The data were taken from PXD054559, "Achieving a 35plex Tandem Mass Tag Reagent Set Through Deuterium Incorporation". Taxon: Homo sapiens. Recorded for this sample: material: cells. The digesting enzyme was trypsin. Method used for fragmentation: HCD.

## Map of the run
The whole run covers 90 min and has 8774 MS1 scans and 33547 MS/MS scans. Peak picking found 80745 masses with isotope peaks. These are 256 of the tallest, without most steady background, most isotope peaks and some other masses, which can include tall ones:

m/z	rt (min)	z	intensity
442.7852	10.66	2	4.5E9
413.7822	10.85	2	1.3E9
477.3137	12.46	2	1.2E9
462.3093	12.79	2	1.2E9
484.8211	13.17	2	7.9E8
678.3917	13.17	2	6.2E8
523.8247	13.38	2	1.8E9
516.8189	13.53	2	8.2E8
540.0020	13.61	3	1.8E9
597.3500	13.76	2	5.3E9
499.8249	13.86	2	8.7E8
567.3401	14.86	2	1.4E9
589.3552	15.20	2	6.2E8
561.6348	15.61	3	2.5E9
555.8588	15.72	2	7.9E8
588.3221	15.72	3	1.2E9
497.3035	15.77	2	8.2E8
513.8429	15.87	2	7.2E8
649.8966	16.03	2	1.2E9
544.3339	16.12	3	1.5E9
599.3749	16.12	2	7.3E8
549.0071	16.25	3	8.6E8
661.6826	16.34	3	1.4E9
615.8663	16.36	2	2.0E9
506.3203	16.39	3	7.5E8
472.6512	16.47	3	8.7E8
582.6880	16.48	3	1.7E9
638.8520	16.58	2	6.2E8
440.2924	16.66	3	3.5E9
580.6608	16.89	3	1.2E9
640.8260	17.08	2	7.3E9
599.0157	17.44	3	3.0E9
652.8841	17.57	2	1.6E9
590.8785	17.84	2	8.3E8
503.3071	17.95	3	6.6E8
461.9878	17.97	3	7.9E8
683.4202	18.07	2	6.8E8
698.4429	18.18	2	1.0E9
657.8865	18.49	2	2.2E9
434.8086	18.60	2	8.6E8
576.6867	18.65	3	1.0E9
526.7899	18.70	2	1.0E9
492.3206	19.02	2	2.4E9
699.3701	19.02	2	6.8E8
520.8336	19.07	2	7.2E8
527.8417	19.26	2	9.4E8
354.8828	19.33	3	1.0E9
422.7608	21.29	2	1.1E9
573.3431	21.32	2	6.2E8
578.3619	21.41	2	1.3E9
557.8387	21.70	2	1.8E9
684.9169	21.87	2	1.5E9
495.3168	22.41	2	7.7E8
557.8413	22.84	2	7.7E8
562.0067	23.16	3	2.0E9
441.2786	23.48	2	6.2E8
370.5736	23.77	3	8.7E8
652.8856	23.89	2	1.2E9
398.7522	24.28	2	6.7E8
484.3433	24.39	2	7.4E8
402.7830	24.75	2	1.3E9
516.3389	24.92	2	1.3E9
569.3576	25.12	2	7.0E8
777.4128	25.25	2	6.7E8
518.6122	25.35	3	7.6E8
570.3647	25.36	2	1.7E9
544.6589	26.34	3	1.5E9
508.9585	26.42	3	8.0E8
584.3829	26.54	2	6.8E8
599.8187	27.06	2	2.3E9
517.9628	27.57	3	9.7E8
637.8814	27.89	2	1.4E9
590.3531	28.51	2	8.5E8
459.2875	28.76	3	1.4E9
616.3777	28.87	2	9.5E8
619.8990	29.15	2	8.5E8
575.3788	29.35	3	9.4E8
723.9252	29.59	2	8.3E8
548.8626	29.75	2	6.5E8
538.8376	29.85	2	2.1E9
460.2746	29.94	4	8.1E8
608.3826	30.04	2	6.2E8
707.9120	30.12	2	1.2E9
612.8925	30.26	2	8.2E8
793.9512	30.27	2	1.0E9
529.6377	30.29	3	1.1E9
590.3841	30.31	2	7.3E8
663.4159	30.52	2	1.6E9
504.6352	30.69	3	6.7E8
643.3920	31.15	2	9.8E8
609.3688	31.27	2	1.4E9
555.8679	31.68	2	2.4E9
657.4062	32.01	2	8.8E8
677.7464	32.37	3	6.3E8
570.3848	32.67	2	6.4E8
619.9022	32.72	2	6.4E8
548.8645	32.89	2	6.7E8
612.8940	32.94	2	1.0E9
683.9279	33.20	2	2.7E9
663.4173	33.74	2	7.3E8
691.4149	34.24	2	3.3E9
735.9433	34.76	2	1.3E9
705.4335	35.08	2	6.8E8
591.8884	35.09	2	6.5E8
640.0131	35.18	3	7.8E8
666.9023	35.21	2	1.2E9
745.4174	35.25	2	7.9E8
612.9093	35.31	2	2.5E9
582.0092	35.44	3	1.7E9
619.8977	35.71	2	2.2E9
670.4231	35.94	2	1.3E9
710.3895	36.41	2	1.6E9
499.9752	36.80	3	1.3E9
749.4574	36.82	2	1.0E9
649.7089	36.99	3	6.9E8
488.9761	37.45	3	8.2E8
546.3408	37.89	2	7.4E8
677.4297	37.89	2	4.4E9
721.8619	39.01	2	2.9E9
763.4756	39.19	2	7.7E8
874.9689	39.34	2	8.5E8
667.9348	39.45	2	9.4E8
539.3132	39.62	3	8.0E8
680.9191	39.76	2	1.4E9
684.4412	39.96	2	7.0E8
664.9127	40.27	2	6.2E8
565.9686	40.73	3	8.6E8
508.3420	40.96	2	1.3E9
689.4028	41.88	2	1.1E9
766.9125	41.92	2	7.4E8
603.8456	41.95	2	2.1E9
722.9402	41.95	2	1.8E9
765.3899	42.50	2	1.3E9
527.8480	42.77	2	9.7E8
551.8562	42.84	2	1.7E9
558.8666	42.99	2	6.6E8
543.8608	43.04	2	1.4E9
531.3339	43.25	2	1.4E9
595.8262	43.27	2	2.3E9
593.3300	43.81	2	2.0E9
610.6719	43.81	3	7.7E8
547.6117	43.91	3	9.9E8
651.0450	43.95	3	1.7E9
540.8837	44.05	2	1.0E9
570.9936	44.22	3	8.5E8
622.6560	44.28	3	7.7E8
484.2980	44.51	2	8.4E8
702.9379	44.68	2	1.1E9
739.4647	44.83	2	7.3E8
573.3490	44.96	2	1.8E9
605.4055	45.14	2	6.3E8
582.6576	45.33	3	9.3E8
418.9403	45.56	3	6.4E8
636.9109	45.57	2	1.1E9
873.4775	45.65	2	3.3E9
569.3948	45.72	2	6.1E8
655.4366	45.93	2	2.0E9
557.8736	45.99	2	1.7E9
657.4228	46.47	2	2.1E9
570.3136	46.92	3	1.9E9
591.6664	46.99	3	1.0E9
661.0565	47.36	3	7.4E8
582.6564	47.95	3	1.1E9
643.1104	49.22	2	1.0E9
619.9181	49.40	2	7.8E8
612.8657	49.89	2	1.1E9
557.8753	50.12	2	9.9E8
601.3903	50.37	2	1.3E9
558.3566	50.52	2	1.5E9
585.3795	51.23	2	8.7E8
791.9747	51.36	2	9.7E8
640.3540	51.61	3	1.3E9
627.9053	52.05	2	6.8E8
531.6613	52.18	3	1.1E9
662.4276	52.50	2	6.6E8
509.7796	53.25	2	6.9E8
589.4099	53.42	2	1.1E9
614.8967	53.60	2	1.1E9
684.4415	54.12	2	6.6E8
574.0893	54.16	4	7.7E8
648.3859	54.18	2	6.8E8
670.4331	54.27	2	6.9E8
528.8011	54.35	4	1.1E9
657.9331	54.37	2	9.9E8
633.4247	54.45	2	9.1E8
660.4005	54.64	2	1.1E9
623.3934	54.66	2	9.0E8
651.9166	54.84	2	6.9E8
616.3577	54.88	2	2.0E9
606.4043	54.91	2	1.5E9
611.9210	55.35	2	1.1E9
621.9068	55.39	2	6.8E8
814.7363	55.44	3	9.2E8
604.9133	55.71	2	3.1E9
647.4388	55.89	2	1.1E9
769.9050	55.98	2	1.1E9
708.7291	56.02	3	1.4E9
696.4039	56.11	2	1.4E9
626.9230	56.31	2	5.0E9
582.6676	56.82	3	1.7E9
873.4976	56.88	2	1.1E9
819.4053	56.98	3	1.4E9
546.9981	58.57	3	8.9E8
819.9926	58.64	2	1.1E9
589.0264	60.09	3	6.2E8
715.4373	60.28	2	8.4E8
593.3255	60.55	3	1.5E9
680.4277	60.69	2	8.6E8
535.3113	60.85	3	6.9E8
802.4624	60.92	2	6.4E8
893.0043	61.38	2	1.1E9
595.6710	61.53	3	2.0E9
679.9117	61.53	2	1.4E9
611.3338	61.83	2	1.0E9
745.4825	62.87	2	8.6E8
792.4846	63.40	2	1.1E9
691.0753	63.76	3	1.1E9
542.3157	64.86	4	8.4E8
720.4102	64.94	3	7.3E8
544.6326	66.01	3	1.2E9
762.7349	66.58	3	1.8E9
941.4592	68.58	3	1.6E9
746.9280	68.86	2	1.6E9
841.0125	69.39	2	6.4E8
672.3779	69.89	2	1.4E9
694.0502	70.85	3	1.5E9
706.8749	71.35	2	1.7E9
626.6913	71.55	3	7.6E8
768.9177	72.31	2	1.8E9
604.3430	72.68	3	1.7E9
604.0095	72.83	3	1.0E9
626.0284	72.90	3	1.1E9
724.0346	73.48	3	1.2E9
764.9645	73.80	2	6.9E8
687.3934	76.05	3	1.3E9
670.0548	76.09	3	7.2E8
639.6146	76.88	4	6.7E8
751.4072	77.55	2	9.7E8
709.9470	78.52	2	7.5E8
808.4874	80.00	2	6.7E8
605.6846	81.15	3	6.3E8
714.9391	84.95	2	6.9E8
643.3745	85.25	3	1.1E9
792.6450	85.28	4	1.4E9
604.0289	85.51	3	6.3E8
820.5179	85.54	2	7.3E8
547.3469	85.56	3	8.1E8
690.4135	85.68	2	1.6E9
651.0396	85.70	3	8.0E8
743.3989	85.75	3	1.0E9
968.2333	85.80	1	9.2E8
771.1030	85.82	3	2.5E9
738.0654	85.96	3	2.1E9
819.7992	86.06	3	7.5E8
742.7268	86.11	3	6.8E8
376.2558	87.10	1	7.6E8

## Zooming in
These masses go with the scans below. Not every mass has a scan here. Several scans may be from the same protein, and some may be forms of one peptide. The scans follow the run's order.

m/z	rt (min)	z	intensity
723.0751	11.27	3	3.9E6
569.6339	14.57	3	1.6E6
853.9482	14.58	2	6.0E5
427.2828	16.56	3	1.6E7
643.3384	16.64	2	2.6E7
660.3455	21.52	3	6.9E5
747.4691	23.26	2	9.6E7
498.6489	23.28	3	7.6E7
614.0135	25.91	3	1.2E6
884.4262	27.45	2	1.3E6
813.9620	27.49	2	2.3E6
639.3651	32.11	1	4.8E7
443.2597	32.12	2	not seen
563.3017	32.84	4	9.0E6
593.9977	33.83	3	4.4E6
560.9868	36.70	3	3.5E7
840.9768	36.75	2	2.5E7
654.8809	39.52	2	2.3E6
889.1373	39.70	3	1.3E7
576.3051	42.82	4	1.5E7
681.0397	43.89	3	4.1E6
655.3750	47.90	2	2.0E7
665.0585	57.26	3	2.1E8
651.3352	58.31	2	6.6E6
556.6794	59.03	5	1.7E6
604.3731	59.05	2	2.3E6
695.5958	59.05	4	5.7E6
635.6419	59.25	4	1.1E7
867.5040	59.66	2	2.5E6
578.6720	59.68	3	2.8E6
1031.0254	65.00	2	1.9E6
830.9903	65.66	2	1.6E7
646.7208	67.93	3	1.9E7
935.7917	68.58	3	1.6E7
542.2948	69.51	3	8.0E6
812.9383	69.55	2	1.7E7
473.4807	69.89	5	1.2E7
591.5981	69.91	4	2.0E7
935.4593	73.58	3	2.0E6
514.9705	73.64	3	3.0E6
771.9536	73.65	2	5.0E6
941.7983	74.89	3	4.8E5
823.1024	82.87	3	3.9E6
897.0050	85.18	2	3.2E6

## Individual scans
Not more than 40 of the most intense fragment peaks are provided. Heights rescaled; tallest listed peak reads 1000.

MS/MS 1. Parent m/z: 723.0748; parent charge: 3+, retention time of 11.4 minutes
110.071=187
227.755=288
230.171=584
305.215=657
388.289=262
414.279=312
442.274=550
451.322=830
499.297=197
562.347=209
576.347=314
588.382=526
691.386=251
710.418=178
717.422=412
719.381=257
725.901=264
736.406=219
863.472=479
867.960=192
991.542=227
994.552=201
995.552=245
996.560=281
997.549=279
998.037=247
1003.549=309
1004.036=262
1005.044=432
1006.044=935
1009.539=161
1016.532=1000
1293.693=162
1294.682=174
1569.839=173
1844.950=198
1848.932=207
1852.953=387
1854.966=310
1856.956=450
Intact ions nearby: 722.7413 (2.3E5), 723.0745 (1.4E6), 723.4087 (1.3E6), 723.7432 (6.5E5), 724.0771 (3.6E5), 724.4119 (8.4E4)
Possible peptides:
1. [TMTpro]-HGGYK[TMTpro]PSDEHK[TMTpro], 0.99
Protein: Creatine kinase B-type (CKB, P12277)
Peak labels:
- 110.07: imm. H
- 305.22: cleaved tag
- 414.28: a1
- 442.27: b1
- 451.32: y1
- 499.30: b2
- 576.35: b5^2
- 588.38: y2
- 691.39: a4
- 710.42: GGYK[TMTpro] internal
- 717.42: y3
- 719.38: b4
- 725.90: b8^2
- 863.47: y10^2
- 1016.53: y6

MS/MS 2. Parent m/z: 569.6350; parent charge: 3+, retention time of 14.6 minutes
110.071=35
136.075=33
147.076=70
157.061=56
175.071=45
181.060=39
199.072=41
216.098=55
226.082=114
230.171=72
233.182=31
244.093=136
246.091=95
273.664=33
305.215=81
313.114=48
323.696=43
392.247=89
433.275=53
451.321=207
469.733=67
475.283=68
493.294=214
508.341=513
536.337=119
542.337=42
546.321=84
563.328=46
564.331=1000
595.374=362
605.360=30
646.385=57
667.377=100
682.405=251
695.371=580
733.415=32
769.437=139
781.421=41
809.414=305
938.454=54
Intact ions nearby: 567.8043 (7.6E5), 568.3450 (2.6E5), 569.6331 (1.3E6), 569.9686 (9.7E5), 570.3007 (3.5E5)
Possible peptides:
1. [TMTpro]-STAMNESSSGK[TMTpro], 0.99
Protein: Replication termination factor 2 (RTF2, Q9BY42)
Peak labels:
- 147.08: SS-CO internal
- 157.06: SS-H2O internal
- 175.07: SS internal
- 216.10: NE-CO internal
- 226.08: NE-H2O internal
- 244.09: NE internal
- 246.09: MN internal
- 305.22: cleaved tag
- 392.25: b1
- 451.32: y1
- 475.28: b2-H2O
- 493.29: b2
- 508.34: y2
- 536.34: a3
- 546.32: b3-H2O
- 564.33: b3
- 595.37: y3
- 667.38: a4
- 682.41: y4
- 695.37: b4
- 769.44: y5
- 781.42: a5
- 809.41: b5
- 938.45: b6

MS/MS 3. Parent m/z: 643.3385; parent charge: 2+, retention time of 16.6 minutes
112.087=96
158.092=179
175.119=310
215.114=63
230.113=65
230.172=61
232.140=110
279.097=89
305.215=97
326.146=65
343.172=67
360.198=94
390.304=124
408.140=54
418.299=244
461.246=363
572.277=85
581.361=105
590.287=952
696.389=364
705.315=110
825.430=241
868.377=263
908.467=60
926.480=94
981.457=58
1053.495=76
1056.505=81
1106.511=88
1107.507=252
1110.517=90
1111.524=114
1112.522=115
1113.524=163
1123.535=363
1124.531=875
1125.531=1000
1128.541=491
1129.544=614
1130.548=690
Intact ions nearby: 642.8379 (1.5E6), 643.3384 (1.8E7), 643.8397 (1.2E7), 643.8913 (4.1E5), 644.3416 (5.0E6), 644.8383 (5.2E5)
Possible peptides:
1. [TMTpro]-IYDETQGR, 0.99
Protein: Structural maintenance of chromosomes flexible hinge domain-containing protein 1 (SMCHD1, A6NHR9)
Peak labels:
- 112.09: imm. R-NH3
- 158.09: y1-NH3
- 175.12: y1
- 215.11: y2-NH3
- 230.11: TQ internal
- 232.14: y2
- 279.10: YD internal
- 305.22: cleaved tag
- 343.17: y3-NH3
- 360.20: y3
- 390.30: a1
- 408.14: YDE internal
- 418.30: b1
- 461.25: y4
- 572.28: y5-H2O
- 581.36: b2
- 590.29: y5
- 696.39: b3
- 705.32: y6
- 825.43: b4
- 868.38: y7
- 908.47: b5-H2O
- 926.48: b5

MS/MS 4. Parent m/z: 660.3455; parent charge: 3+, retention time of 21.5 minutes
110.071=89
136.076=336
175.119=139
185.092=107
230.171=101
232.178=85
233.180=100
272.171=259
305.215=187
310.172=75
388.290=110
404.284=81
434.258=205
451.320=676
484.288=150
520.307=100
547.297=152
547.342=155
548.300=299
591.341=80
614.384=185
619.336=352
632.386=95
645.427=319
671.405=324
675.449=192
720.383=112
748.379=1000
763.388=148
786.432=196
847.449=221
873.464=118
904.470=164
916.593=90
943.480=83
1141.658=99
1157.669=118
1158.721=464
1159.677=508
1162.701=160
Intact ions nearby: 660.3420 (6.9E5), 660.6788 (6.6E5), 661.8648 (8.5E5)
Possible peptides:
1. [TMTpro]-ENAEVGTTSN[Deamidated]GYK[TMTpro], 0.99
Protein: Desmocollin-2 (DSC2, Q02487)
Peak labels:
- 136.08: imm. Y
- 305.22: cleaved tag
- 434.26: b1
- 451.32: y1
- 520.31: a2
- 548.30: b2
- 591.34: a3
- 614.38: y2
- 619.34: b3
- 671.41: y3
- 720.38: a4
- 748.38: b4
- 786.43: y4
- 847.45: b5
- 873.46: y5
- 904.47: b6

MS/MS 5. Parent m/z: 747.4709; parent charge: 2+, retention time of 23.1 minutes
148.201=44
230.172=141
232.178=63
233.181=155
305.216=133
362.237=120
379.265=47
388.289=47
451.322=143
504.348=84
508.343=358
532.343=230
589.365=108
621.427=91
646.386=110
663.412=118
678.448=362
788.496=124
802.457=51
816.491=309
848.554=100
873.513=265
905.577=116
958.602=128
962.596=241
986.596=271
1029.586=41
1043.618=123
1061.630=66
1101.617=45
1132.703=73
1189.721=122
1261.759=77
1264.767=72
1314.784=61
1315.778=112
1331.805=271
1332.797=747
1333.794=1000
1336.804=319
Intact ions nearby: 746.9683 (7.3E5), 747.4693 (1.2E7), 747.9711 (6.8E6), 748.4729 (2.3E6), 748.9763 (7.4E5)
Possible peptides:
1. [TMTpro]-IGGGGVQLGK[TMTpro], 0.85
2. [TMTpro]-GIGGGVQLGK[TMTpro], 0.10
Protein: Desmocollin-2 (DSC2, Q02487)
Peak labels (top candidate):
- 305.22: cleaved tag
- 451.32: y1
- 504.35: a3
- 508.34: y2
- 532.34: b3
- 589.37: b4
- 621.43: y3
- 646.39: b5
- 848.55: y5
- 873.51: b7
- 905.58: y6
- 958.60: a8
- 962.60: y7
- 986.60: b8
- 1043.62: b9

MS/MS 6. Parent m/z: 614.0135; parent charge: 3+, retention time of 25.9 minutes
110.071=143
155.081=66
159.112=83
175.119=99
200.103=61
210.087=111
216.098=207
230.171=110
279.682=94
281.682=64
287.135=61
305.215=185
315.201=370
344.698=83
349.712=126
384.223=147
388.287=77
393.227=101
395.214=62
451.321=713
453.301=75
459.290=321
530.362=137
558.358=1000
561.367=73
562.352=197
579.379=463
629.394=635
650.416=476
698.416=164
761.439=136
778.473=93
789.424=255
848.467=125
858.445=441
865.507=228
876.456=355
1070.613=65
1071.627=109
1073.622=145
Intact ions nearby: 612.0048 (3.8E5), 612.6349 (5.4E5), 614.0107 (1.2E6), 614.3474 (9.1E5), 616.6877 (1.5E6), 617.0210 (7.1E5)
Possible peptides:
1. [TMTpro]-PGVAC[Carbamidomethyl]SVSQAQK[TMTpro], 0.99
Protein: Large ribosomal subunit protein uL6 (RPL9, P32969)
Peak labels:
- 200.10: QA internal
- 216.10: SQ internal
- 281.68: y2-NH3^2
- 287.14: SQA internal
- 305.22: cleaved tag
- 451.32: y1
- 459.29: b2
- 530.36: a3
- 558.36: b3
- 561.37: y2-H2O
- 562.35: y2-NH3
- 579.38: y2
- 629.39: b4
- 650.42: y3
- 778.47: y4
- 789.42: b5
- 848.47: a6
- 858.45: b6-H2O
- 865.51: y5
- 876.46: b6

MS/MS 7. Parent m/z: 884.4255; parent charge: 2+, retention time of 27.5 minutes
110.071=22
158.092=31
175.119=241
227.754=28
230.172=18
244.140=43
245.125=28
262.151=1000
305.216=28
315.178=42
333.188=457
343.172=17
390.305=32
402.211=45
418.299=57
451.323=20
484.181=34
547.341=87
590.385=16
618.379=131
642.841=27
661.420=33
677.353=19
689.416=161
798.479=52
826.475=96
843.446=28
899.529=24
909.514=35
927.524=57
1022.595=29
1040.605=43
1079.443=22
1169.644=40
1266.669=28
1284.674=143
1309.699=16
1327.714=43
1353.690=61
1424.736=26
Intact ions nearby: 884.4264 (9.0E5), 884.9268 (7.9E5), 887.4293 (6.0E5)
Possible peptides:
1. [TMTpro]-LEAAHTLEDC[Trioxidation]ASR, 0.90
Protein: Kinesin light chain 2 (KLC2, Q9H0B6)
Peak labels:
- 110.07: imm. H
- 158.09: y1-NH3
- 175.12: y1
- 244.14: y2-H2O
- 245.13: y2-NH3
- 262.15: y2
- 305.22: cleaved tag
- 315.18: y3-H2O
- 333.19: y3
- 390.31: a1
- 418.30: b1
- 484.18: y4
- 547.34: b2
- 590.39: a3
- 618.38: b3
- 642.84: b9^2
- 661.42: a4
- 689.42: b4
- 798.48: a5
- 826.48: b5
- 899.53: a6
- 909.51: b6-H2O
- 927.52: b6
- 1022.60: b7-H2O
- 1040.61: b7
- 1079.44: y9
- 1169.64: b8
- 1266.67: b9-H2O
- 1284.67: b9

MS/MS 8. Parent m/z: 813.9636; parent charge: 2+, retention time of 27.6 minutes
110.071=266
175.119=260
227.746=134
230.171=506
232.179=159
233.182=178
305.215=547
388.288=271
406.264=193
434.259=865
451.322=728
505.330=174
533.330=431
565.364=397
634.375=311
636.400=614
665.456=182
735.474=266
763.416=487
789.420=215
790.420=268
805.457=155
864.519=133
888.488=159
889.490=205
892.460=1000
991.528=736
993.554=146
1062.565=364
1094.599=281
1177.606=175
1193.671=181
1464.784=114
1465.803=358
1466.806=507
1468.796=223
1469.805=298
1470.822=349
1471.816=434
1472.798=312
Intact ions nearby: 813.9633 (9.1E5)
Possible peptides:
1. [TMTpro]-EVTEEVANK[TMTpro], 0.99
Protein: Mitofusin-1 (MFN1, Q8IWA4)
Peak labels:
- 305.22: cleaved tag
- 406.26: a1
- 434.26: b1
- 451.32: y1
- 505.33: a2
- 533.33: b2
- 565.36: y2
- 634.38: b3
- 636.40: y3
- 735.47: y4
- 763.42: b4
- 805.46: precursor-NH3^2
- 864.52: y5
- 892.46: b5
- 991.53: b6
- 993.55: y6
- 1062.57: b7
- 1094.60: y7
- 1193.67: y8

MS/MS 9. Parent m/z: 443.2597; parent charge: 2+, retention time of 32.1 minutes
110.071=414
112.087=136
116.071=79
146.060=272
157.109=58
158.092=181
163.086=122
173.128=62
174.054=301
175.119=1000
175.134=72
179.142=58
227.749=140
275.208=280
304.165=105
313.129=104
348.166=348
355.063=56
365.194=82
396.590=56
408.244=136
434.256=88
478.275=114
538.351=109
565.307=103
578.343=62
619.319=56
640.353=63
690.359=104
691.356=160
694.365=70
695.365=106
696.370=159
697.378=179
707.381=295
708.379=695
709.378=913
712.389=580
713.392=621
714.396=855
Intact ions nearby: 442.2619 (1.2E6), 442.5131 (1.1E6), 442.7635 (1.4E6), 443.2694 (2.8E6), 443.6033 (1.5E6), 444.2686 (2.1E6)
Possible peptides: unidentified

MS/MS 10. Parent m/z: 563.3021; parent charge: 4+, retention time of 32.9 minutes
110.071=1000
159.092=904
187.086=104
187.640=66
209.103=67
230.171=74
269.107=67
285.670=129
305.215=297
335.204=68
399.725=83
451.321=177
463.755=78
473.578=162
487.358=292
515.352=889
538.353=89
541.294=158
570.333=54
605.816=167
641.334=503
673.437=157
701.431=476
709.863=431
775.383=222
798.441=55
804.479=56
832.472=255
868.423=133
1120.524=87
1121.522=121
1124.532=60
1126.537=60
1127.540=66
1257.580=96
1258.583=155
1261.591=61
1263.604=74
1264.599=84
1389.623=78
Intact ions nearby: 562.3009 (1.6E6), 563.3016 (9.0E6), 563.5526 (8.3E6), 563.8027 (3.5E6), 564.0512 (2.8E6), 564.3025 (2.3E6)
Possible peptides:
1. [TMTpro]-PIWMHAEEREESK[TMTpro], 0.99
Protein: Kinesin light chain 2 (KLC2, Q9H0B6)
Peak labels:
- 110.07: imm. H
- 159.09: imm. W
- 209.10: HA internal
- 269.11: MH internal
- 305.22: cleaved tag
- 451.32: y1
- 473.58: y9^3
- 487.36: a2
- 515.35: b2
- 538.35: y2
- 541.29: y6^2
- 605.82: y7^2
- 641.33: y8^2
- 673.44: a3
- 701.43: b3
- 709.86: y9^2
- 775.38: y10^2
- 804.48: a4
- 832.47: b4
- 868.42: y11^2

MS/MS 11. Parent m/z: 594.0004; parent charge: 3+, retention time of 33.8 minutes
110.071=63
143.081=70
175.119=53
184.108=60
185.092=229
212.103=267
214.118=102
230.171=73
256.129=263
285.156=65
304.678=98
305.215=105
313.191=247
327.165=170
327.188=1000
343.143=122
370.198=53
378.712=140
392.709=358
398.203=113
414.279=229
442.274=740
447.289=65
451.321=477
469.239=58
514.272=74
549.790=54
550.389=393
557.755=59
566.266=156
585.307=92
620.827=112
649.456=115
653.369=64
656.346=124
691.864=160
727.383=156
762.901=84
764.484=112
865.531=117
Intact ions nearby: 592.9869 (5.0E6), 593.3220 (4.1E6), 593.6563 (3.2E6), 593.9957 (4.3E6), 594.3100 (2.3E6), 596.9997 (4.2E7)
Possible peptides:
1. [TMTpro]-HPNMMTDVVK[TMTpro], 0.90
Protein: Protein diaphanous homolog 3 (DIAPH3, Q9NSV4)
Peak labels:
- 110.07: imm. H
- 184.11: PN-CO internal
- 212.10: PN internal
- 305.22: cleaved tag
- 327.19: b3^2
- 343.14: PNM internal
- 392.71: b4^2
- 414.28: a1
- 442.27: b1
- 451.32: y1
- 550.39: y2
- 557.76: b7-NH3^2
- 566.27: b7^2
- 649.46: y3
- 653.37: b3
- 764.48: y4
- 865.53: y5

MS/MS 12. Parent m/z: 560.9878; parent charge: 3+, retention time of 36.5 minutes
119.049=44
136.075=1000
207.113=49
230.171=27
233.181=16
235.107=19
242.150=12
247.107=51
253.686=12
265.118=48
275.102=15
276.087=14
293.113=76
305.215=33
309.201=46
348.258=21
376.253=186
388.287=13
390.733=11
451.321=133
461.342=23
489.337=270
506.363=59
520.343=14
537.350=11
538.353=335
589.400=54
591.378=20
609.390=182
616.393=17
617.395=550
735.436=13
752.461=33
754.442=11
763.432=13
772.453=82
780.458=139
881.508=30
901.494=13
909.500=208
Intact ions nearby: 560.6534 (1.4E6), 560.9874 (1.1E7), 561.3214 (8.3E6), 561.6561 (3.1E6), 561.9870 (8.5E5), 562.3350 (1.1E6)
Possible peptides:
1. [TMTpro]-ALQYEYASK[TMTpro], 0.99
Protein: Inactive hydroxysteroid dehydrogenase-like protein 1 (HSDL1, Q3SXM5)
Peak labels:
- 136.08: imm. Y
- 207.11: YA-CO internal
- 235.11: YA internal
- 242.15: LQ internal
- 265.12: YE-CO internal
- 275.10: YE-H2O internal
- 293.11: YE internal
- 305.22: cleaved tag
- 348.26: a1
- 376.25: b1
- 451.32: y1
- 461.34: a2
- 489.34: b2
- 520.34: y2-H2O
- 538.35: y2
- 589.40: a3
- 591.38: y3-H2O
- 609.39: y3
- 617.40: b3
- 752.46: a4
- 754.44: y4-H2O
- 763.43: b4-NH3
- 772.45: y4
- 780.46: b4
- 881.51: a5
- 901.49: y5
- 909.50: b5

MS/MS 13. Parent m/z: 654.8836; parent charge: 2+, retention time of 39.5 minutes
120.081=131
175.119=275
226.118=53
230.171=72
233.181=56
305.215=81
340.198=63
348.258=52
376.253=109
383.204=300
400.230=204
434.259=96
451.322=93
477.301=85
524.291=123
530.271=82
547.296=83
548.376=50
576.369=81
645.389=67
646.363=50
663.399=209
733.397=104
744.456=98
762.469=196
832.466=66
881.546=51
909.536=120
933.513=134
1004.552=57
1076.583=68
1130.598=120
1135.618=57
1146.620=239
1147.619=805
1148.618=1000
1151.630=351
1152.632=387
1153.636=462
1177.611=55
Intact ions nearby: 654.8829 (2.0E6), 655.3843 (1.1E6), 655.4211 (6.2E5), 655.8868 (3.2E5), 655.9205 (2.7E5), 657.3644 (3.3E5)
Possible peptides:
1. [TMTpro]-ATVSVFPGAR, 0.99
Protein: Histone-arginine methyltransferase CARM1 (CARM1, Q86X55)
Peak labels:
- 120.08: imm. F
- 175.12: y1
- 226.12: PGA internal
- 305.22: cleaved tag
- 348.26: a1
- 376.25: b1
- 383.20: y4-NH3
- 400.23: y4
- 477.30: b2
- 530.27: y5-NH3
- 547.30: y5
- 548.38: a3
- 576.37: b3
- 645.39: b4-H2O
- 646.36: y6
- 663.40: b4
- 733.40: y7
- 744.46: b5-H2O
- 762.47: b5
- 832.47: y8
- 881.55: a6
- 909.54: b6
- 933.51: y9

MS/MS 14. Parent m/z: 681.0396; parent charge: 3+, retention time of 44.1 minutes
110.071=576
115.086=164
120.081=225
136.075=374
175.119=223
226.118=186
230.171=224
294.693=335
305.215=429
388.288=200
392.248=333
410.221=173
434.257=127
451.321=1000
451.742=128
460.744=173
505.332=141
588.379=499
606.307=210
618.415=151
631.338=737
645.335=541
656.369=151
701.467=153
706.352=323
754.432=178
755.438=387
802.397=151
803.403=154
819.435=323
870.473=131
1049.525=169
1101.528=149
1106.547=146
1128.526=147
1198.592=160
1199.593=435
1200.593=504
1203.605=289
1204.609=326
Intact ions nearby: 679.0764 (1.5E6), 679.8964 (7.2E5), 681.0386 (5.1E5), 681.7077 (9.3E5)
Possible peptides:
1. [TMTpro]-SPC[Carbamidomethyl]GLTEQYLHK[TMTpro], 0.99
Protein: Microtubule-associated protein 1A (MAP1A, P78559)
Peak labels:
- 110.07: imm. H
- 136.08: imm. Y
- 294.69: y2^2
- 305.22: cleaved tag
- 392.25: b1
- 451.32: y1
- 588.38: y2
- 701.47: y3
- 706.35: b4
- 819.44: b5
- 1049.53: b7

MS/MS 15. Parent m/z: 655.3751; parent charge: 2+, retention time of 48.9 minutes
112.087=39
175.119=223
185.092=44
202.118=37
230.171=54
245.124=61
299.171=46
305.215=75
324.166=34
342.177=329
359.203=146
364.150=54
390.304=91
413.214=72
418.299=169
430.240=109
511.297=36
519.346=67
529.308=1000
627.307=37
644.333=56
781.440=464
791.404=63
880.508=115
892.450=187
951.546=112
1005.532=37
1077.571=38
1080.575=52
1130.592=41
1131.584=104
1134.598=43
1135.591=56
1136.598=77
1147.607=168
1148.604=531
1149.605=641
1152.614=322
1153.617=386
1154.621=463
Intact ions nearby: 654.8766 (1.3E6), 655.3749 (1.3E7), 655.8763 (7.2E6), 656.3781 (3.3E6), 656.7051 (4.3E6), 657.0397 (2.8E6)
Possible peptides:
1. [TMTpro]-ITFDVAPSR, 0.99
Protein: BOS complex subunit NOMO1 (NOMO1, Q15155) (or a close relative)
Peak labels:
- 112.09: imm. R-NH3
- 175.12: y1
- 185.09: PS internal
- 245.12: y2-NH3
- 305.22: cleaved tag
- 342.18: y3-NH3
- 359.20: y3
- 364.15: TFD internal
- 390.30: a1
- 413.21: y4-NH3
- 418.30: b1
- 430.24: y4
- 511.30: y5-H2O
- 519.35: b2
- 529.31: y5
- 627.31: y6-NH3
- 644.33: y6
- 781.44: b4
- 791.40: y7
- 880.51: b5
- 892.45: y8
- 951.55: b6

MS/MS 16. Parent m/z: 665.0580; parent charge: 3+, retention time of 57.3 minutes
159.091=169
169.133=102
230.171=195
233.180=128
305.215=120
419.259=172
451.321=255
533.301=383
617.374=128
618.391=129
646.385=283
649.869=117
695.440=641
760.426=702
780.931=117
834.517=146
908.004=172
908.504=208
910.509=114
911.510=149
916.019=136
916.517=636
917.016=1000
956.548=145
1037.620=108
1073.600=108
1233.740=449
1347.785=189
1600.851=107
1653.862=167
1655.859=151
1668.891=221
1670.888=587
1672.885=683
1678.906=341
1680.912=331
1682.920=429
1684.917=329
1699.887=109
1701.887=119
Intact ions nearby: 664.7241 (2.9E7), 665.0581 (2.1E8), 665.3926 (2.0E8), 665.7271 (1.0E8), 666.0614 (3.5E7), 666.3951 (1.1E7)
Possible peptides:
1. [TMTpro]-NNLNPVWRPFK[TMTpro], 0.99
Protein: Copine-3 (CPNE3, O75131)
Peak labels:
- 159.09: imm. W
- 305.22: cleaved tag
- 419.26: b1
- 451.32: y1
- 533.30: b2
- 617.37: y7^2
- 618.39: a3
- 646.39: b3
- 649.87: b8^2
- 695.44: y3
- 760.43: b4
- 834.52: y4-NH3
- 956.55: b6
- 1037.62: y5
- 1233.74: y7
- 1347.79: y8

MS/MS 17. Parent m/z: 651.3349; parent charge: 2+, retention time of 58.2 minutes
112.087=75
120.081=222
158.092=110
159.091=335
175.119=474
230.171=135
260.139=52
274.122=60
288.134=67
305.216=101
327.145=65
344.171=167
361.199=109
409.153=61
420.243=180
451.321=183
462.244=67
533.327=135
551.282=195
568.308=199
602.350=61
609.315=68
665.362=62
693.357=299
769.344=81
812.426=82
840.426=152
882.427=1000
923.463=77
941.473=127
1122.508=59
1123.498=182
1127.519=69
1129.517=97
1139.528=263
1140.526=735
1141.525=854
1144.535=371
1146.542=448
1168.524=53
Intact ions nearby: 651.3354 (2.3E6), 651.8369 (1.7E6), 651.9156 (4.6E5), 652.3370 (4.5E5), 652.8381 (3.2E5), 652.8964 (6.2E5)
Possible peptides:
1. [TMTpro]-DLC[Carbamidomethyl]FTWR, 0.99
Protein: Structural maintenance of chromosomes flexible hinge domain-containing protein 1 (SMCHD1, A6NHR9)
Peak labels:
- 112.09: imm. R-NH3
- 120.08: imm. F
- 158.09: y1-NH3
- 159.09: imm. W
- 175.12: y1
- 260.14: TW-CO internal
- 274.12: LC[Carbamidomethyl] internal
- 288.13: TW internal
- 305.22: cleaved tag
- 344.17: y2-NH3
- 361.20: y2
- 409.15: C[Carbamidomethyl]FT internal
- 420.24: b1
- 462.24: y3
- 533.33: b2
- 609.32: y4
- 665.36: a3
- 693.36: b3
- 769.34: y5
- 812.43: a4
- 840.43: b4
- 882.43: y6
- 923.46: b5-H2O
- 941.47: b5

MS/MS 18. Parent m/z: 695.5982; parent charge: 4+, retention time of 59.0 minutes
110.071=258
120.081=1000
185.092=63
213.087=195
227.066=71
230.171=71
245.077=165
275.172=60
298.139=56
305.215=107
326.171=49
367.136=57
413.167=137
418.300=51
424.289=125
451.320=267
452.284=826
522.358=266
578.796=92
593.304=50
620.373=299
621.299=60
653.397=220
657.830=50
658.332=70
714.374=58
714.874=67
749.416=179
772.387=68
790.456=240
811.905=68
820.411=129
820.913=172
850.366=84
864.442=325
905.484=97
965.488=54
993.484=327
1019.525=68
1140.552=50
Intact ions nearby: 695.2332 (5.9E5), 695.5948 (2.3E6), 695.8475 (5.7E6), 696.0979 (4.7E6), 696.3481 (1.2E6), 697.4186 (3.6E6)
Possible peptides:
1. [TMTpro]-FPAEDEFPDLSAHNN[Deamidated]HMAK[TMTpro], 0.95
Protein: Creatine kinase B-type (CKB, P12277)
Peak labels:
- 110.07: imm. H
- 120.08: imm. F
- 185.09: PD-CO internal
- 213.09: PD internal
- 227.07: ED-H2O internal
- 245.08: ED internal
- 298.14: PAE internal
- 305.22: cleaved tag
- 326.17: PDL internal
- 367.14: HNN[Deamidated] internal
- 413.17: PAED internal
- 424.29: a1
- 451.32: y1
- 452.28: b1
- 522.36: y2
- 578.80: y7^2
- 620.37: b3
- 621.30: PDLSAH internal
- 653.40: y3
- 657.83: y9^2
- 658.33: y9^2+i
- 714.37: y10^2
- 714.87: y10^2+i
- 749.42: b4
- 790.46: y4
- 811.91: y12-NH3^2
- 820.41: y12^2
- 820.91: y12^2+i
- 864.44: b5
- 905.48: y5
- 965.49: a6
- 993.48: b6
- 1019.53: y6
- 1140.55: b7

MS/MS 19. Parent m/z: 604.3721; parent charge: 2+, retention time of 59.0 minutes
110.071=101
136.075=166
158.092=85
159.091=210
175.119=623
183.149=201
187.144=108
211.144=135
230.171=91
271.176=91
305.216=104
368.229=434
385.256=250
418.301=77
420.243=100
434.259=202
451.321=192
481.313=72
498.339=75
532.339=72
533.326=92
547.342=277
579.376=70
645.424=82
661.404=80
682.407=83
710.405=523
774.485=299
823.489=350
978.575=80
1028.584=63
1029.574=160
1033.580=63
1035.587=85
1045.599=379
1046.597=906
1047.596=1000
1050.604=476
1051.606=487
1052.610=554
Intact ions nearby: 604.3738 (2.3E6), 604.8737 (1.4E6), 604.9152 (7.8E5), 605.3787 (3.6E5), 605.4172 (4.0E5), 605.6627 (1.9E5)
Possible peptides:
1. [TMTpro]-EIYLPIR, 0.99
Protein: Inactive hydroxysteroid dehydrogenase-like protein 1 (HSDL1, Q3SXM5)
Peak labels:
- 136.08: imm. Y
- 158.09: y1-NH3
- 175.12: y1
- 271.18: y2-NH3
- 305.22: cleaved tag
- 368.23: y3-NH3
- 385.26: y3
- 434.26: b1
- 481.31: y4-NH3
- 498.34: y4
- 547.34: b2
- 661.40: y5
- 682.41: a3
- 710.41: b3
- 774.49: y6
- 823.49: b4

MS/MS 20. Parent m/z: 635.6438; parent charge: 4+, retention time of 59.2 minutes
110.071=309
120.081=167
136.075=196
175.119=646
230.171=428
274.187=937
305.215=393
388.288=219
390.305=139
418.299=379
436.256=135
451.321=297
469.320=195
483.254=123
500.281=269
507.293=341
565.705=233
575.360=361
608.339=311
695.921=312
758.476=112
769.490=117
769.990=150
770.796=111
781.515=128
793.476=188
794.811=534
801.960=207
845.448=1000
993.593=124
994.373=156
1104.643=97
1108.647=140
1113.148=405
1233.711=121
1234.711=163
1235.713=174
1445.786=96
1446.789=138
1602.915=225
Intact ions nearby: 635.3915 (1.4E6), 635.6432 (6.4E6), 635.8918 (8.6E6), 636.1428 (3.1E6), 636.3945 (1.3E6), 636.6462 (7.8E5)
Possible peptides:
1. [TMTpro]-ISK[TMTpro]PDLK[TMTpro]PFTPEVR, 0.99
Protein: Microtubule-associated protein 1A (MAP1A, P78559)
Peak labels:
- 120.08: imm. F
- 175.12: y1
- 274.19: y2
- 305.22: cleaved tag
- 390.31: a1
- 418.30: b1
- 469.32: b3^2
- 483.25: y4-NH3
- 500.28: y4
- 565.71: b7^3
- 575.36: b5^2
- 695.92: y9^2
- 758.48: K[TMTpro]PDL internal
- 801.96: y11^2
- 845.45: y7
- 1602.92: y11

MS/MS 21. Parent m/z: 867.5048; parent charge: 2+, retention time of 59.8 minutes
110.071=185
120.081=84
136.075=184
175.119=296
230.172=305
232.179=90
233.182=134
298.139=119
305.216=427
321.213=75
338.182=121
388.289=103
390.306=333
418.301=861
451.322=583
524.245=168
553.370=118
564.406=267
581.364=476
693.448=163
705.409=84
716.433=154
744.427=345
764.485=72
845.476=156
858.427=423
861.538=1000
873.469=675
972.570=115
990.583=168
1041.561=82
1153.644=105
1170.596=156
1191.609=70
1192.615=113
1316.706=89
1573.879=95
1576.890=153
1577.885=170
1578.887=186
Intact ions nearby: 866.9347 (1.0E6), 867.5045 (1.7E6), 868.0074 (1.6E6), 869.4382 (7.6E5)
Possible peptides:
1. [TMTpro]-LYYEPAELK[TMTpro], 0.99
Protein: Phosphorylase b kinase regulatory subunit alpha, skeletal muscle isoform (PHKA1, P46020)
Peak labels:
- 136.08: imm. Y
- 298.14: EPA internal
- 305.22: cleaved tag
- 390.31: a1
- 418.30: b1
- 451.32: y1
- 553.37: a2
- 564.41: y2
- 581.36: b2
- 693.45: y3
- 716.43: a3
- 744.43: b3
- 764.49: y4
- 845.48: a4
- 861.54: y5
- 873.47: b4
- 972.57: y6-H2O
- 990.58: y6
- 1041.56: b6
- 1153.64: y7
- 1170.60: b7
- 1316.71: y8

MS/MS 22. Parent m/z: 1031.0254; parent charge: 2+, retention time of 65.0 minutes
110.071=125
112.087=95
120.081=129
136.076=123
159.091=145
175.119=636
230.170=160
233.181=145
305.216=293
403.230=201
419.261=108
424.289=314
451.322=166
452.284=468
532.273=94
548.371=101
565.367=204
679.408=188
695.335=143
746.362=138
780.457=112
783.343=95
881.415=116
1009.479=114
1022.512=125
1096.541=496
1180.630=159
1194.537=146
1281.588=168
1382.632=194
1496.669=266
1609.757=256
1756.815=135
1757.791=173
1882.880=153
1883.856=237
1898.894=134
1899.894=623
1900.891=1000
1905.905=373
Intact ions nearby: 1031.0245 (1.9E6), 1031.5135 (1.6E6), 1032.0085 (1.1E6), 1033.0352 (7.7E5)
Possible peptides:
1. [TMTpro]-FLNTSGQQWYEVER, 0.99
Protein: Copine-3 (CPNE3, O75131)
Peak labels:
- 112.09: imm. R-NH3
- 120.08: imm. F
- 136.08: imm. Y
- 159.09: imm. W
- 175.12: y1
- 305.22: cleaved tag
- 403.23: y3
- 424.29: a1
- 452.28: b1
- 532.27: y4
- 565.37: b2
- 679.41: b3
- 695.34: y5
- 780.46: b4
- 881.42: y6
- 1009.48: y7
- 1022.51: precursor-NH3^2
- 1180.63: b8
- 1281.59: y10
- 1382.63: y11
- 1496.67: y12
- 1609.76: y13

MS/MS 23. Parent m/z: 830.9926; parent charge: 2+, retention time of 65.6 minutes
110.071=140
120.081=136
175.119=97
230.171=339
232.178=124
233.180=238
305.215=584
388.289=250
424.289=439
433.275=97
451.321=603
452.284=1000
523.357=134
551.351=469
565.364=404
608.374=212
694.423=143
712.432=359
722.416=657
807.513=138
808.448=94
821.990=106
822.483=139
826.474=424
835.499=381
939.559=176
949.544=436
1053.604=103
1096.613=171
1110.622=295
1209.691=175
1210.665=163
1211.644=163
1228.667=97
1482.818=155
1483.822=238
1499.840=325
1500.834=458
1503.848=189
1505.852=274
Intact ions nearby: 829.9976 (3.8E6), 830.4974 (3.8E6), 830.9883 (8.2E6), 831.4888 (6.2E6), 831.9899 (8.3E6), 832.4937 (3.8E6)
Possible peptides:
1. [TMTpro]-NRFLNFNK[TMTpro], 0.98
Protein: Olfactory receptor 4K2 (OR4K2, Q8NGD2)
Peak labels:
- 120.08: imm. F
- 305.22: cleaved tag
- 451.32: y1
- 565.36: y2
- 694.42: a3
- 712.43: y3
- 821.99: precursor-H2O^2
- 822.48: precursor-NH3^2
- 826.47: y4
- 939.56: y5
- 949.54: b5
- 1096.61: b6
- 1210.67: b7

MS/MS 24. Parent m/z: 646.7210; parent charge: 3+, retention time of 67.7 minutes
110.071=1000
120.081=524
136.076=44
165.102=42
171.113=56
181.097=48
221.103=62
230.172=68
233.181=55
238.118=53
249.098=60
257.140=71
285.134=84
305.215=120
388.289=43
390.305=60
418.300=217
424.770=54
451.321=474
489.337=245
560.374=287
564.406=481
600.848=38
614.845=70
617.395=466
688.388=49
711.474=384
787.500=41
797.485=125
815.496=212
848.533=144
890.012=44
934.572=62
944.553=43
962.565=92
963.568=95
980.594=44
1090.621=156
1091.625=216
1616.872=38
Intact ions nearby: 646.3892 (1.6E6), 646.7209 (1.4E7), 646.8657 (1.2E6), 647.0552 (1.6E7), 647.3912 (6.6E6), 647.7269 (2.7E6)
Possible peptides:
1. [TMTpro]-LAAGPTFQHFLK[TMTpro], 0.99
Protein: Mitochondrial tRNA methylthiotransferase CDK5RAP1 (CDK5RAP1, Q96SZ6)
Peak labels:
- 110.07: imm. H
- 120.08: imm. F
- 257.14: HF-CO internal
- 285.13: HF internal
- 305.22: cleaved tag
- 390.31: a1
- 418.30: b1
- 424.77: y4^2
- 451.32: y1
- 489.34: b2
- 560.37: b3
- 564.41: y2
- 617.40: b4
- 711.47: y3
- 787.50: a6
- 797.49: b6-H2O
- 815.50: b6
- 848.53: y4
- 934.57: a7
- 944.55: b7-H2O
- 962.57: b7
- 963.57: b7+i
- 1090.62: b8

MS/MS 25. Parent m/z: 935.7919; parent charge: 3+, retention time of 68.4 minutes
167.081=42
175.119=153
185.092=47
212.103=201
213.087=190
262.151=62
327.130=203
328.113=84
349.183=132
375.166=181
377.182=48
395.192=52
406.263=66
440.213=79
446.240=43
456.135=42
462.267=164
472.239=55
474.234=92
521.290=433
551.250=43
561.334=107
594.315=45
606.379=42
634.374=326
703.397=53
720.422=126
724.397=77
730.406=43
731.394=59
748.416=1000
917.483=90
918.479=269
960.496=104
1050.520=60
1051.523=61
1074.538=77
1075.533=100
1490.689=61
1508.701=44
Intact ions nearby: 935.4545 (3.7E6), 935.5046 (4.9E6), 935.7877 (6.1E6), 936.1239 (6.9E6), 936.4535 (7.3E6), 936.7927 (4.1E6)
Possible peptides:
1. [TMTpro]-TDLNPDNLQ[Ammonia-loss]GGDDLDPNYVLSSR, 0.25
2. [TMTpro]-TDLNPDNLQGGDDLDPN[Ammonia-loss]YVLSSR, 0.25
Protein: Creatine kinase B-type (CKB, P12277), if the peptide is right
Peak labels (top candidate):
- 175.12: y1
- 185.09: PD-CO internal
- 212.10: NP internal
- 213.09: PD internal
- 262.15: y2
- 327.13: NPD internal
- 349.18: y3
- 375.17: PNY internal
- 377.18: NYV internal
- 406.26: b1
- 440.21: DLNP internal
- 462.27: y4
- 474.23: PNYV internal
- 521.29: b2
- 561.33: y5
- 606.38: a3
- 634.37: b3
- 720.42: a4
- 724.40: y6
- 730.41: b4-H2O
- 731.39: b4-NH3
- 748.42: b4
- 917.48: y8-H2O
- 960.50: b6
- 1050.52: y9
- 1051.52: y9+i
- 1074.54: b7
- 1075.53: b7+i

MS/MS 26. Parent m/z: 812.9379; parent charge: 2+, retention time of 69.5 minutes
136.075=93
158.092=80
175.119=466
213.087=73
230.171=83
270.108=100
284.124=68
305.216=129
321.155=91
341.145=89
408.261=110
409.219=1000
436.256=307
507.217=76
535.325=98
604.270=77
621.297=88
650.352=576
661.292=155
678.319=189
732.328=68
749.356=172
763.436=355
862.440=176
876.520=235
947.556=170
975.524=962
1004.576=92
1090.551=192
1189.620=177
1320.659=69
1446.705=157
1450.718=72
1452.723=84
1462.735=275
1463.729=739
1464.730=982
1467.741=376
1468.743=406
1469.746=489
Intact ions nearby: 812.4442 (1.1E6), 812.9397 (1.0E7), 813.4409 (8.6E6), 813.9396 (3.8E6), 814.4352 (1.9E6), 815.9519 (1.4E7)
Possible peptides:
1. [TMTpro]-MVDILAGPDAYR, 0.99
Protein: Mitochondrial tRNA methylthiotransferase CDK5RAP1 (CDK5RAP1, Q96SZ6)
Peak labels:
- 136.08: imm. Y
- 158.09: y1-NH3
- 175.12: y1
- 213.09: PD internal
- 270.11: GPD internal
- 284.12: PDA internal
- 305.22: cleaved tag
- 321.16: y2-NH3
- 341.15: AGPD internal
- 408.26: a1
- 409.22: y3
- 436.26: b1
- 507.22: y4-NH3
- 535.33: b2
- 604.27: y5-NH3
- 621.30: y5
- 650.35: b3
- 661.29: y6-NH3
- 678.32: y6
- 732.33: y7-NH3
- 749.36: y7
- 763.44: b4
- 862.44: y8
- 876.52: b5
- 947.56: b6
- 975.52: y9
- 1004.58: b7
- 1090.55: y10
- 1189.62: y11

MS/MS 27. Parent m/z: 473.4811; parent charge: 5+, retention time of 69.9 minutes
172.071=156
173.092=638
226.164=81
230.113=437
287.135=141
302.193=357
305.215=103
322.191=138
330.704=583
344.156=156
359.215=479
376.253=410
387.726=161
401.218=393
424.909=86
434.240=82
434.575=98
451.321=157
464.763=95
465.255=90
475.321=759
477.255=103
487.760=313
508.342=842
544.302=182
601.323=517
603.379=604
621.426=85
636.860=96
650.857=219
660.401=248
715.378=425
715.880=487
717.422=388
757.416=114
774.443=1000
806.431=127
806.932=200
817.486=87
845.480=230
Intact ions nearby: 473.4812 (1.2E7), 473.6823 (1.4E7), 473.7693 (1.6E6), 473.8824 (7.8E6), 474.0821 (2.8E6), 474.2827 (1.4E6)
Possible peptides:
1. [TMTpro]-RDFNHINVELSLLGK[TMTpro], 0.99
Protein: Large ribosomal subunit protein uL6 (RPL9, P32969)
Peak labels:
- 226.16: y1^2
- 305.22: cleaved tag
- 401.22: b7^3
- 434.24: b8^3
- 434.58: b8^3+i
- 451.32: y1
- 477.26: b9^3
- 487.76: b5^2
- 508.34: y2
- 544.30: b6^2
- 601.32: b7^2
- 621.43: y3
- 650.86: b8^2
- 715.38: b9^2
- 715.88: b9^2+i
- 806.43: b11-H2O^2
- 806.93: b11-H2O^2+i

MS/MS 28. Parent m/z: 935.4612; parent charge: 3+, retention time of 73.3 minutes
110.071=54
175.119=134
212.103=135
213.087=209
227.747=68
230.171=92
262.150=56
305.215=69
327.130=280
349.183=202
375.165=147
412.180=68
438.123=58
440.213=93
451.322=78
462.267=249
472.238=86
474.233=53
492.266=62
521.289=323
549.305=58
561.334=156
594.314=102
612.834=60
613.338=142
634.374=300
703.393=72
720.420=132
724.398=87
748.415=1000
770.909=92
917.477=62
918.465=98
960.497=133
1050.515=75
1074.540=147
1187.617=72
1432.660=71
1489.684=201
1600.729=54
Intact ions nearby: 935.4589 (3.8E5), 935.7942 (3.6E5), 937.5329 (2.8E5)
Possible peptides:
1. [TMTpro]-TDLNPDNLQGGD[Dehydrated]DLDPNYVLSSR, 0.40
2. [TMTpro]-TDLNPDNLQGGDD[Dehydrated]LDPNYVLSSR, 0.40
Protein: Creatine kinase B-type (CKB, P12277)
Peak labels (top candidate):
- 175.12: y1
- 212.10: NP internal
- 213.09: PD internal
- 262.15: y2
- 305.22: cleaved tag
- 327.13: NPD internal
- 349.18: y3
- 375.17: PNY internal
- 440.21: DLNP internal
- 462.27: y4
- 474.23: PNYV internal
- 521.29: b2
- 561.33: y5
- 634.37: b3
- 720.42: a4
- 724.40: y6
- 748.42: b4
- 917.48: y8-H2O
- 918.47: y8-NH3
- 960.50: b6
- 1050.52: y9
- 1074.54: b7
- 1187.62: b8
- 1432.66: y13
- 1489.68: y14
- 1600.73: y15-NH3

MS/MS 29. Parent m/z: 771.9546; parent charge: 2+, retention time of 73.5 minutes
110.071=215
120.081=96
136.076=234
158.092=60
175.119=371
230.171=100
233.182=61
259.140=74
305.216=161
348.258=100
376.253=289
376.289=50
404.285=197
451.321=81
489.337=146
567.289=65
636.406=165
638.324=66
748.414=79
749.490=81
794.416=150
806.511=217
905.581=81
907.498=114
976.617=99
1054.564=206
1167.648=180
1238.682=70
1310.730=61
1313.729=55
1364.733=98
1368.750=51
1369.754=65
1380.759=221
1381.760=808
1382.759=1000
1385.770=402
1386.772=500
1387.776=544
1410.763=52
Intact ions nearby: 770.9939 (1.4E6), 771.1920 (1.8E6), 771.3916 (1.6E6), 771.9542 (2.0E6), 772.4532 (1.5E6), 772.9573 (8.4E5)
Possible peptides:
1. [TMTpro]-ALFLGVAYGATR, 0.99
Protein: ATP synthase F(0) complex subunit e, mitochondrial (ATP5ME, P56385)
Peak labels:
- 120.08: imm. F
- 136.08: imm. Y
- 158.09: y1-NH3
- 175.12: y1
- 259.14: y2-NH3
- 305.22: cleaved tag
- 348.26: a1
- 376.25: b1
- 489.34: b2
- 567.29: y5
- 636.41: b3
- 638.32: y6
- 749.49: b4
- 794.42: y8
- 806.51: b5
- 905.58: b6
- 907.50: y9
- 976.62: b7
- 1054.56: y10
- 1167.65: y11

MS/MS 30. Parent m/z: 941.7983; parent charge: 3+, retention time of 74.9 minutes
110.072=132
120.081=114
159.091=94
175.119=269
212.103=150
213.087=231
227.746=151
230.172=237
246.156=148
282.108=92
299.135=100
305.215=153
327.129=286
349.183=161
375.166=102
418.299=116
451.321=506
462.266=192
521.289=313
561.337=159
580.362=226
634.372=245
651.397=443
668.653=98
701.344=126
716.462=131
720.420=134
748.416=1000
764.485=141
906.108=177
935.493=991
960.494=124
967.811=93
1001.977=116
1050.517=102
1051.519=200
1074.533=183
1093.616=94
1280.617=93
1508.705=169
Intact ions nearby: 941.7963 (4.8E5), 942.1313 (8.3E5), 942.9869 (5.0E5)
Possible peptides:
1. [TMTpro]-TDLNPDNLQGGDDLDPNYVLSSR picked at isotope +1, 0.90
Protein: Creatine kinase B-type (CKB, P12277)
Peak labels:
- 175.12: y1
- 212.10: NP internal
- 213.09: PD internal
- 305.22: cleaved tag
- 327.13: NPD internal
- 349.18: y3
- 375.17: PNY internal
- 462.27: y4
- 521.29: b2
- 561.34: y5
- 634.37: b3
- 720.42: a4
- 748.42: b4
- 935.49: y8
- 960.49: b6
- 1050.52: y9
- 1051.52: y9+i
- 1074.53: b7

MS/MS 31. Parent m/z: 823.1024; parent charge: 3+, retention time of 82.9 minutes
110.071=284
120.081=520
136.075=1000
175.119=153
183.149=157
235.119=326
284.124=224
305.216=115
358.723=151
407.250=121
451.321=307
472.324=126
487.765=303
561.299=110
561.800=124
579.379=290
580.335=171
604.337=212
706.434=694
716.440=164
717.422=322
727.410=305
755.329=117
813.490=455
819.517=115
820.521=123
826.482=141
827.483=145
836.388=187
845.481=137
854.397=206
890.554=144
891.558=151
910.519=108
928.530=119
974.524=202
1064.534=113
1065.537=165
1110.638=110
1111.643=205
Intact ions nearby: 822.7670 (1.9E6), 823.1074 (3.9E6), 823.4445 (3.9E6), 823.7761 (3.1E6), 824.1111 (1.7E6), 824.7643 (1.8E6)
Possible peptides:
1. [TMTpro]-GNQLQEFAAM[Oxidation]LMPHQK[TMTpro], 0.50
2. [TMTpro]-GNQLQEFAAMLM[Oxidation]PHQK[TMTpro], 0.40
Protein: COP9 signalosome complex subunit 4 (COPS4, Q9BT78)
Peak labels (top candidate):
- 110.07: imm. H
- 120.08: imm. F
- 305.22: cleaved tag
- 358.72: y3^2
- 407.25: y4^2
- 451.32: y1
- 579.38: y2
- 604.34: b3
- 716.44: y3
- 717.42: b4
- 813.49: y4
- 845.48: b5
- 974.52: b6

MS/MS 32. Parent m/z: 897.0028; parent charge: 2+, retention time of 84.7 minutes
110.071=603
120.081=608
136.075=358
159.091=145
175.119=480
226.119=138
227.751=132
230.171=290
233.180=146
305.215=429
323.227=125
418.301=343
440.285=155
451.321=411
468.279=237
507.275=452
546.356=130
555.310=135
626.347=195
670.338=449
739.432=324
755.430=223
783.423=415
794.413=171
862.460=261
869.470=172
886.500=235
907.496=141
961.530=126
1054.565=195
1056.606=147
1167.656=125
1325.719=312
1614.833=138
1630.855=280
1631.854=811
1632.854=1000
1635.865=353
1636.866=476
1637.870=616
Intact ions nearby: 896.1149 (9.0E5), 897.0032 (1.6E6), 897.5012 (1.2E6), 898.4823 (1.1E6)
Compared with scan 29, this peptide measures about 250.10 Da heavier. Shared peaks include that scan's y1, y8, y9, y10 and y11. Moved by the same mass: that scan's b1 to 626.35 (b3 here), b2 to 739.43 (b4 here), b3 to 886.50 (b5 here), b5 to 1056.61 (b7 here).
Possible peptides:
1. [TMTpro]-YSALFLGVAYGATR, 0.99
Protein: ATP synthase F(0) complex subunit e, mitochondrial (ATP5ME, P56385)
Peak labels:
- 120.08: imm. F
- 136.08: imm. Y
- 175.12: y1
- 305.22: cleaved tag
- 440.29: a1
- 468.28: b1
- 555.31: b2
- 626.35: b3
- 739.43: b4
- 794.41: y8
- 886.50: b5
- 907.50: y9
- 1054.57: y10
- 1056.61: b7
- 1167.66: y11
- 1325.72: y13

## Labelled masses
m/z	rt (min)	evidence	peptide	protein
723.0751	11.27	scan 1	[TMTpro]-HGGYK[TMTpro]PSDEHK[TMTpro]	CKB
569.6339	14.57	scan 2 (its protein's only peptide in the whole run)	[TMTpro]-STAMNESSSGK[TMTpro]	RTF2 (rests on one peptide)
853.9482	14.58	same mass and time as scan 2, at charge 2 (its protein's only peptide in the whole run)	[TMTpro]-STAMNESSSGK[TMTpro]	RTF2 (rests on one peptide)
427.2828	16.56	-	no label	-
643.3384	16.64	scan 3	[TMTpro]-IYDETQGR	SMCHD1
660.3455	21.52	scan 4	[TMTpro]-ENAEVGTTSN[Deamidated]GYK[TMTpro]	DSC2
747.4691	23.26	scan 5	[TMTpro]-IGGGGVQLGK[TMTpro]	DSC2
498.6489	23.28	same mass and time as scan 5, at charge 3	[TMTpro]-IGGGGVQLGK[TMTpro]	DSC2
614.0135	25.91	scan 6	[TMTpro]-PGVAC[Carbamidomethyl]SVSQAQK[TMTpro]	RPL9
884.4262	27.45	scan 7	[TMTpro]-LEAAHTLEDC[Trioxidation]ASR	KLC2
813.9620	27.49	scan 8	[TMTpro]-EVTEEVANK[TMTpro]	MFN1
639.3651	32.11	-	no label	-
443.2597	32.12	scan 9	no label	-
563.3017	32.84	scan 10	[TMTpro]-PIWMHAEEREESK[TMTpro]	KLC2
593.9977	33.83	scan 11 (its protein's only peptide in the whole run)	[TMTpro]-HPNMMTDVVK[TMTpro]	DIAPH3 (rests on one peptide)
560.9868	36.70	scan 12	[TMTpro]-ALQYEYASK[TMTpro]	HSDL1
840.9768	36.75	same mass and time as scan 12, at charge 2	[TMTpro]-ALQYEYASK[TMTpro]	HSDL1
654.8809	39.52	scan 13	[TMTpro]-ATVSVFPGAR	CARM1
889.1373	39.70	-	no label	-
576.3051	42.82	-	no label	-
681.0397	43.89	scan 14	[TMTpro]-SPC[Carbamidomethyl]GLTEQYLHK[TMTpro]	MAP1A
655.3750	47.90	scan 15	[TMTpro]-ITFDVAPSR	NOMO1 (or a close relative)
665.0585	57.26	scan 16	[TMTpro]-NNLNPVWRPFK[TMTpro]	CPNE3
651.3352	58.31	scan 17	[TMTpro]-DLC[Carbamidomethyl]FTWR	SMCHD1
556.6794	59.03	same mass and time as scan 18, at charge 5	[TMTpro]-FPAEDEFPDLSAHNN[Deamidated]HMAK[TMTpro]	CKB
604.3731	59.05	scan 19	[TMTpro]-EIYLPIR	HSDL1
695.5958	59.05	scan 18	[TMTpro]-FPAEDEFPDLSAHNN[Deamidated]HMAK[TMTpro]	CKB
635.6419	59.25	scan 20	[TMTpro]-ISK[TMTpro]PDLK[TMTpro]PFTPEVR	MAP1A
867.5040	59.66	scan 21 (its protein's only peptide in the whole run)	[TMTpro]-LYYEPAELK[TMTpro]	PHKA1 (rests on one peptide)
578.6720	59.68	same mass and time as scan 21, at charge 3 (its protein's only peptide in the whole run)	[TMTpro]-LYYEPAELK[TMTpro]	PHKA1 (rests on one peptide)
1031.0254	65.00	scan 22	[TMTpro]-FLNTSGQQWYEVER	CPNE3
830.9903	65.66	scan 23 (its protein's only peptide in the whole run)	[TMTpro]-NRFLNFNK[TMTpro]	OR4K2 (rests on one peptide)
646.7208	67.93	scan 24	[TMTpro]-LAAGPTFQHFLK[TMTpro]	CDK5RAP1
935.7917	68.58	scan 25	[TMTpro]-TDLNPDNLQ[Ammonia-loss]GGDDLDPNYVLSSR (only a guess)	CKB, if the peptide is right
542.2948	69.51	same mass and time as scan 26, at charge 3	[TMTpro]-MVDILAGPDAYR	CDK5RAP1
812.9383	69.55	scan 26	[TMTpro]-MVDILAGPDAYR	CDK5RAP1
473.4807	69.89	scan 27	[TMTpro]-RDFNHINVELSLLGK[TMTpro]	RPL9
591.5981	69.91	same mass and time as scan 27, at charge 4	[TMTpro]-RDFNHINVELSLLGK[TMTpro]	RPL9
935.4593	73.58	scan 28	[TMTpro]-TDLNPDNLQGGD[Dehydrated]DLDPNYVLSSR (site uncertain)	CKB
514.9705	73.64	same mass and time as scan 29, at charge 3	[TMTpro]-ALFLGVAYGATR	ATP5ME
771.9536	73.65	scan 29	[TMTpro]-ALFLGVAYGATR	ATP5ME
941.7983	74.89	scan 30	[TMTpro]-TDLNPDNLQGGDDLDPNYVLSSR picked at isotope +1	CKB
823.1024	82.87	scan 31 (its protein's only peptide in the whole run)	[TMTpro]-GNQLQEFAAM[Oxidation]LMPHQK[TMTpro] (site uncertain)	COPS4 (rests on one peptide)
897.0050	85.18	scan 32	[TMTpro]-YSALFLGVAYGATR	ATP5ME

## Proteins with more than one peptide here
- Scans 1, 18, 28 and 30: 3 peptides of Creatine kinase B-type (CKB, P12277). These scans cover residues 14-32 and 97-130 of its 381 residues. Scan 25 may belong here too.
- Scans 3 and 17: 2 peptides of Structural maintenance of chromosomes flexible hinge domain-containing protein 1 (SMCHD1, A6NHR9). These scans cover residues 1233-1239 and 1763-1770 of its 2005 residues.
- Scans 4 and 5: 2 peptides of Desmocollin-2 (DSC2, Q02487). These scans cover residues 482-494 and 685-694 of its 901 residues.
- Scans 6 and 27: 2 peptides of Large ribosomal subunit protein uL6 (RPL9, P32969). These scans cover residues 36-50 and 130-141 of its 192 residues.
- Scans 7 and 10: 2 peptides of Kinesin light chain 2 (KLC2, Q9H0B6). These scans cover residues 410-422 and 465-477 of its 622 residues.
- Scans 12 and 19: 2 peptides of Inactive hydroxysteroid dehydrogenase-like protein 1 (HSDL1, Q3SXM5). These scans cover residues 131-137 and 231-239 of its 330 residues.
- Scans 14 and 20: 2 peptides of Microtubule-associated protein 1A (MAP1A, P78559). These scans cover residues 459-472 and 1172-1183 of its 2803 residues.
- Scans 16 and 22: 2 peptides of Copine-3 (CPNE3, O75131). These scans cover residues 34-47 and 185-195 of its 537 residues.
- Scans 24 and 26: 2 peptides of Mitochondrial tRNA methylthiotransferase CDK5RAP1 (CDK5RAP1, Q96SZ6). These scans cover residues 59-70 and 198-209 of its 601 residues.
- Scans 29 and 32: 2 peptides of ATP synthase F(0) complex subunit e, mitochondrial (ATP5ME, P56385). These scans cover residues 16-29 of its 69 residues.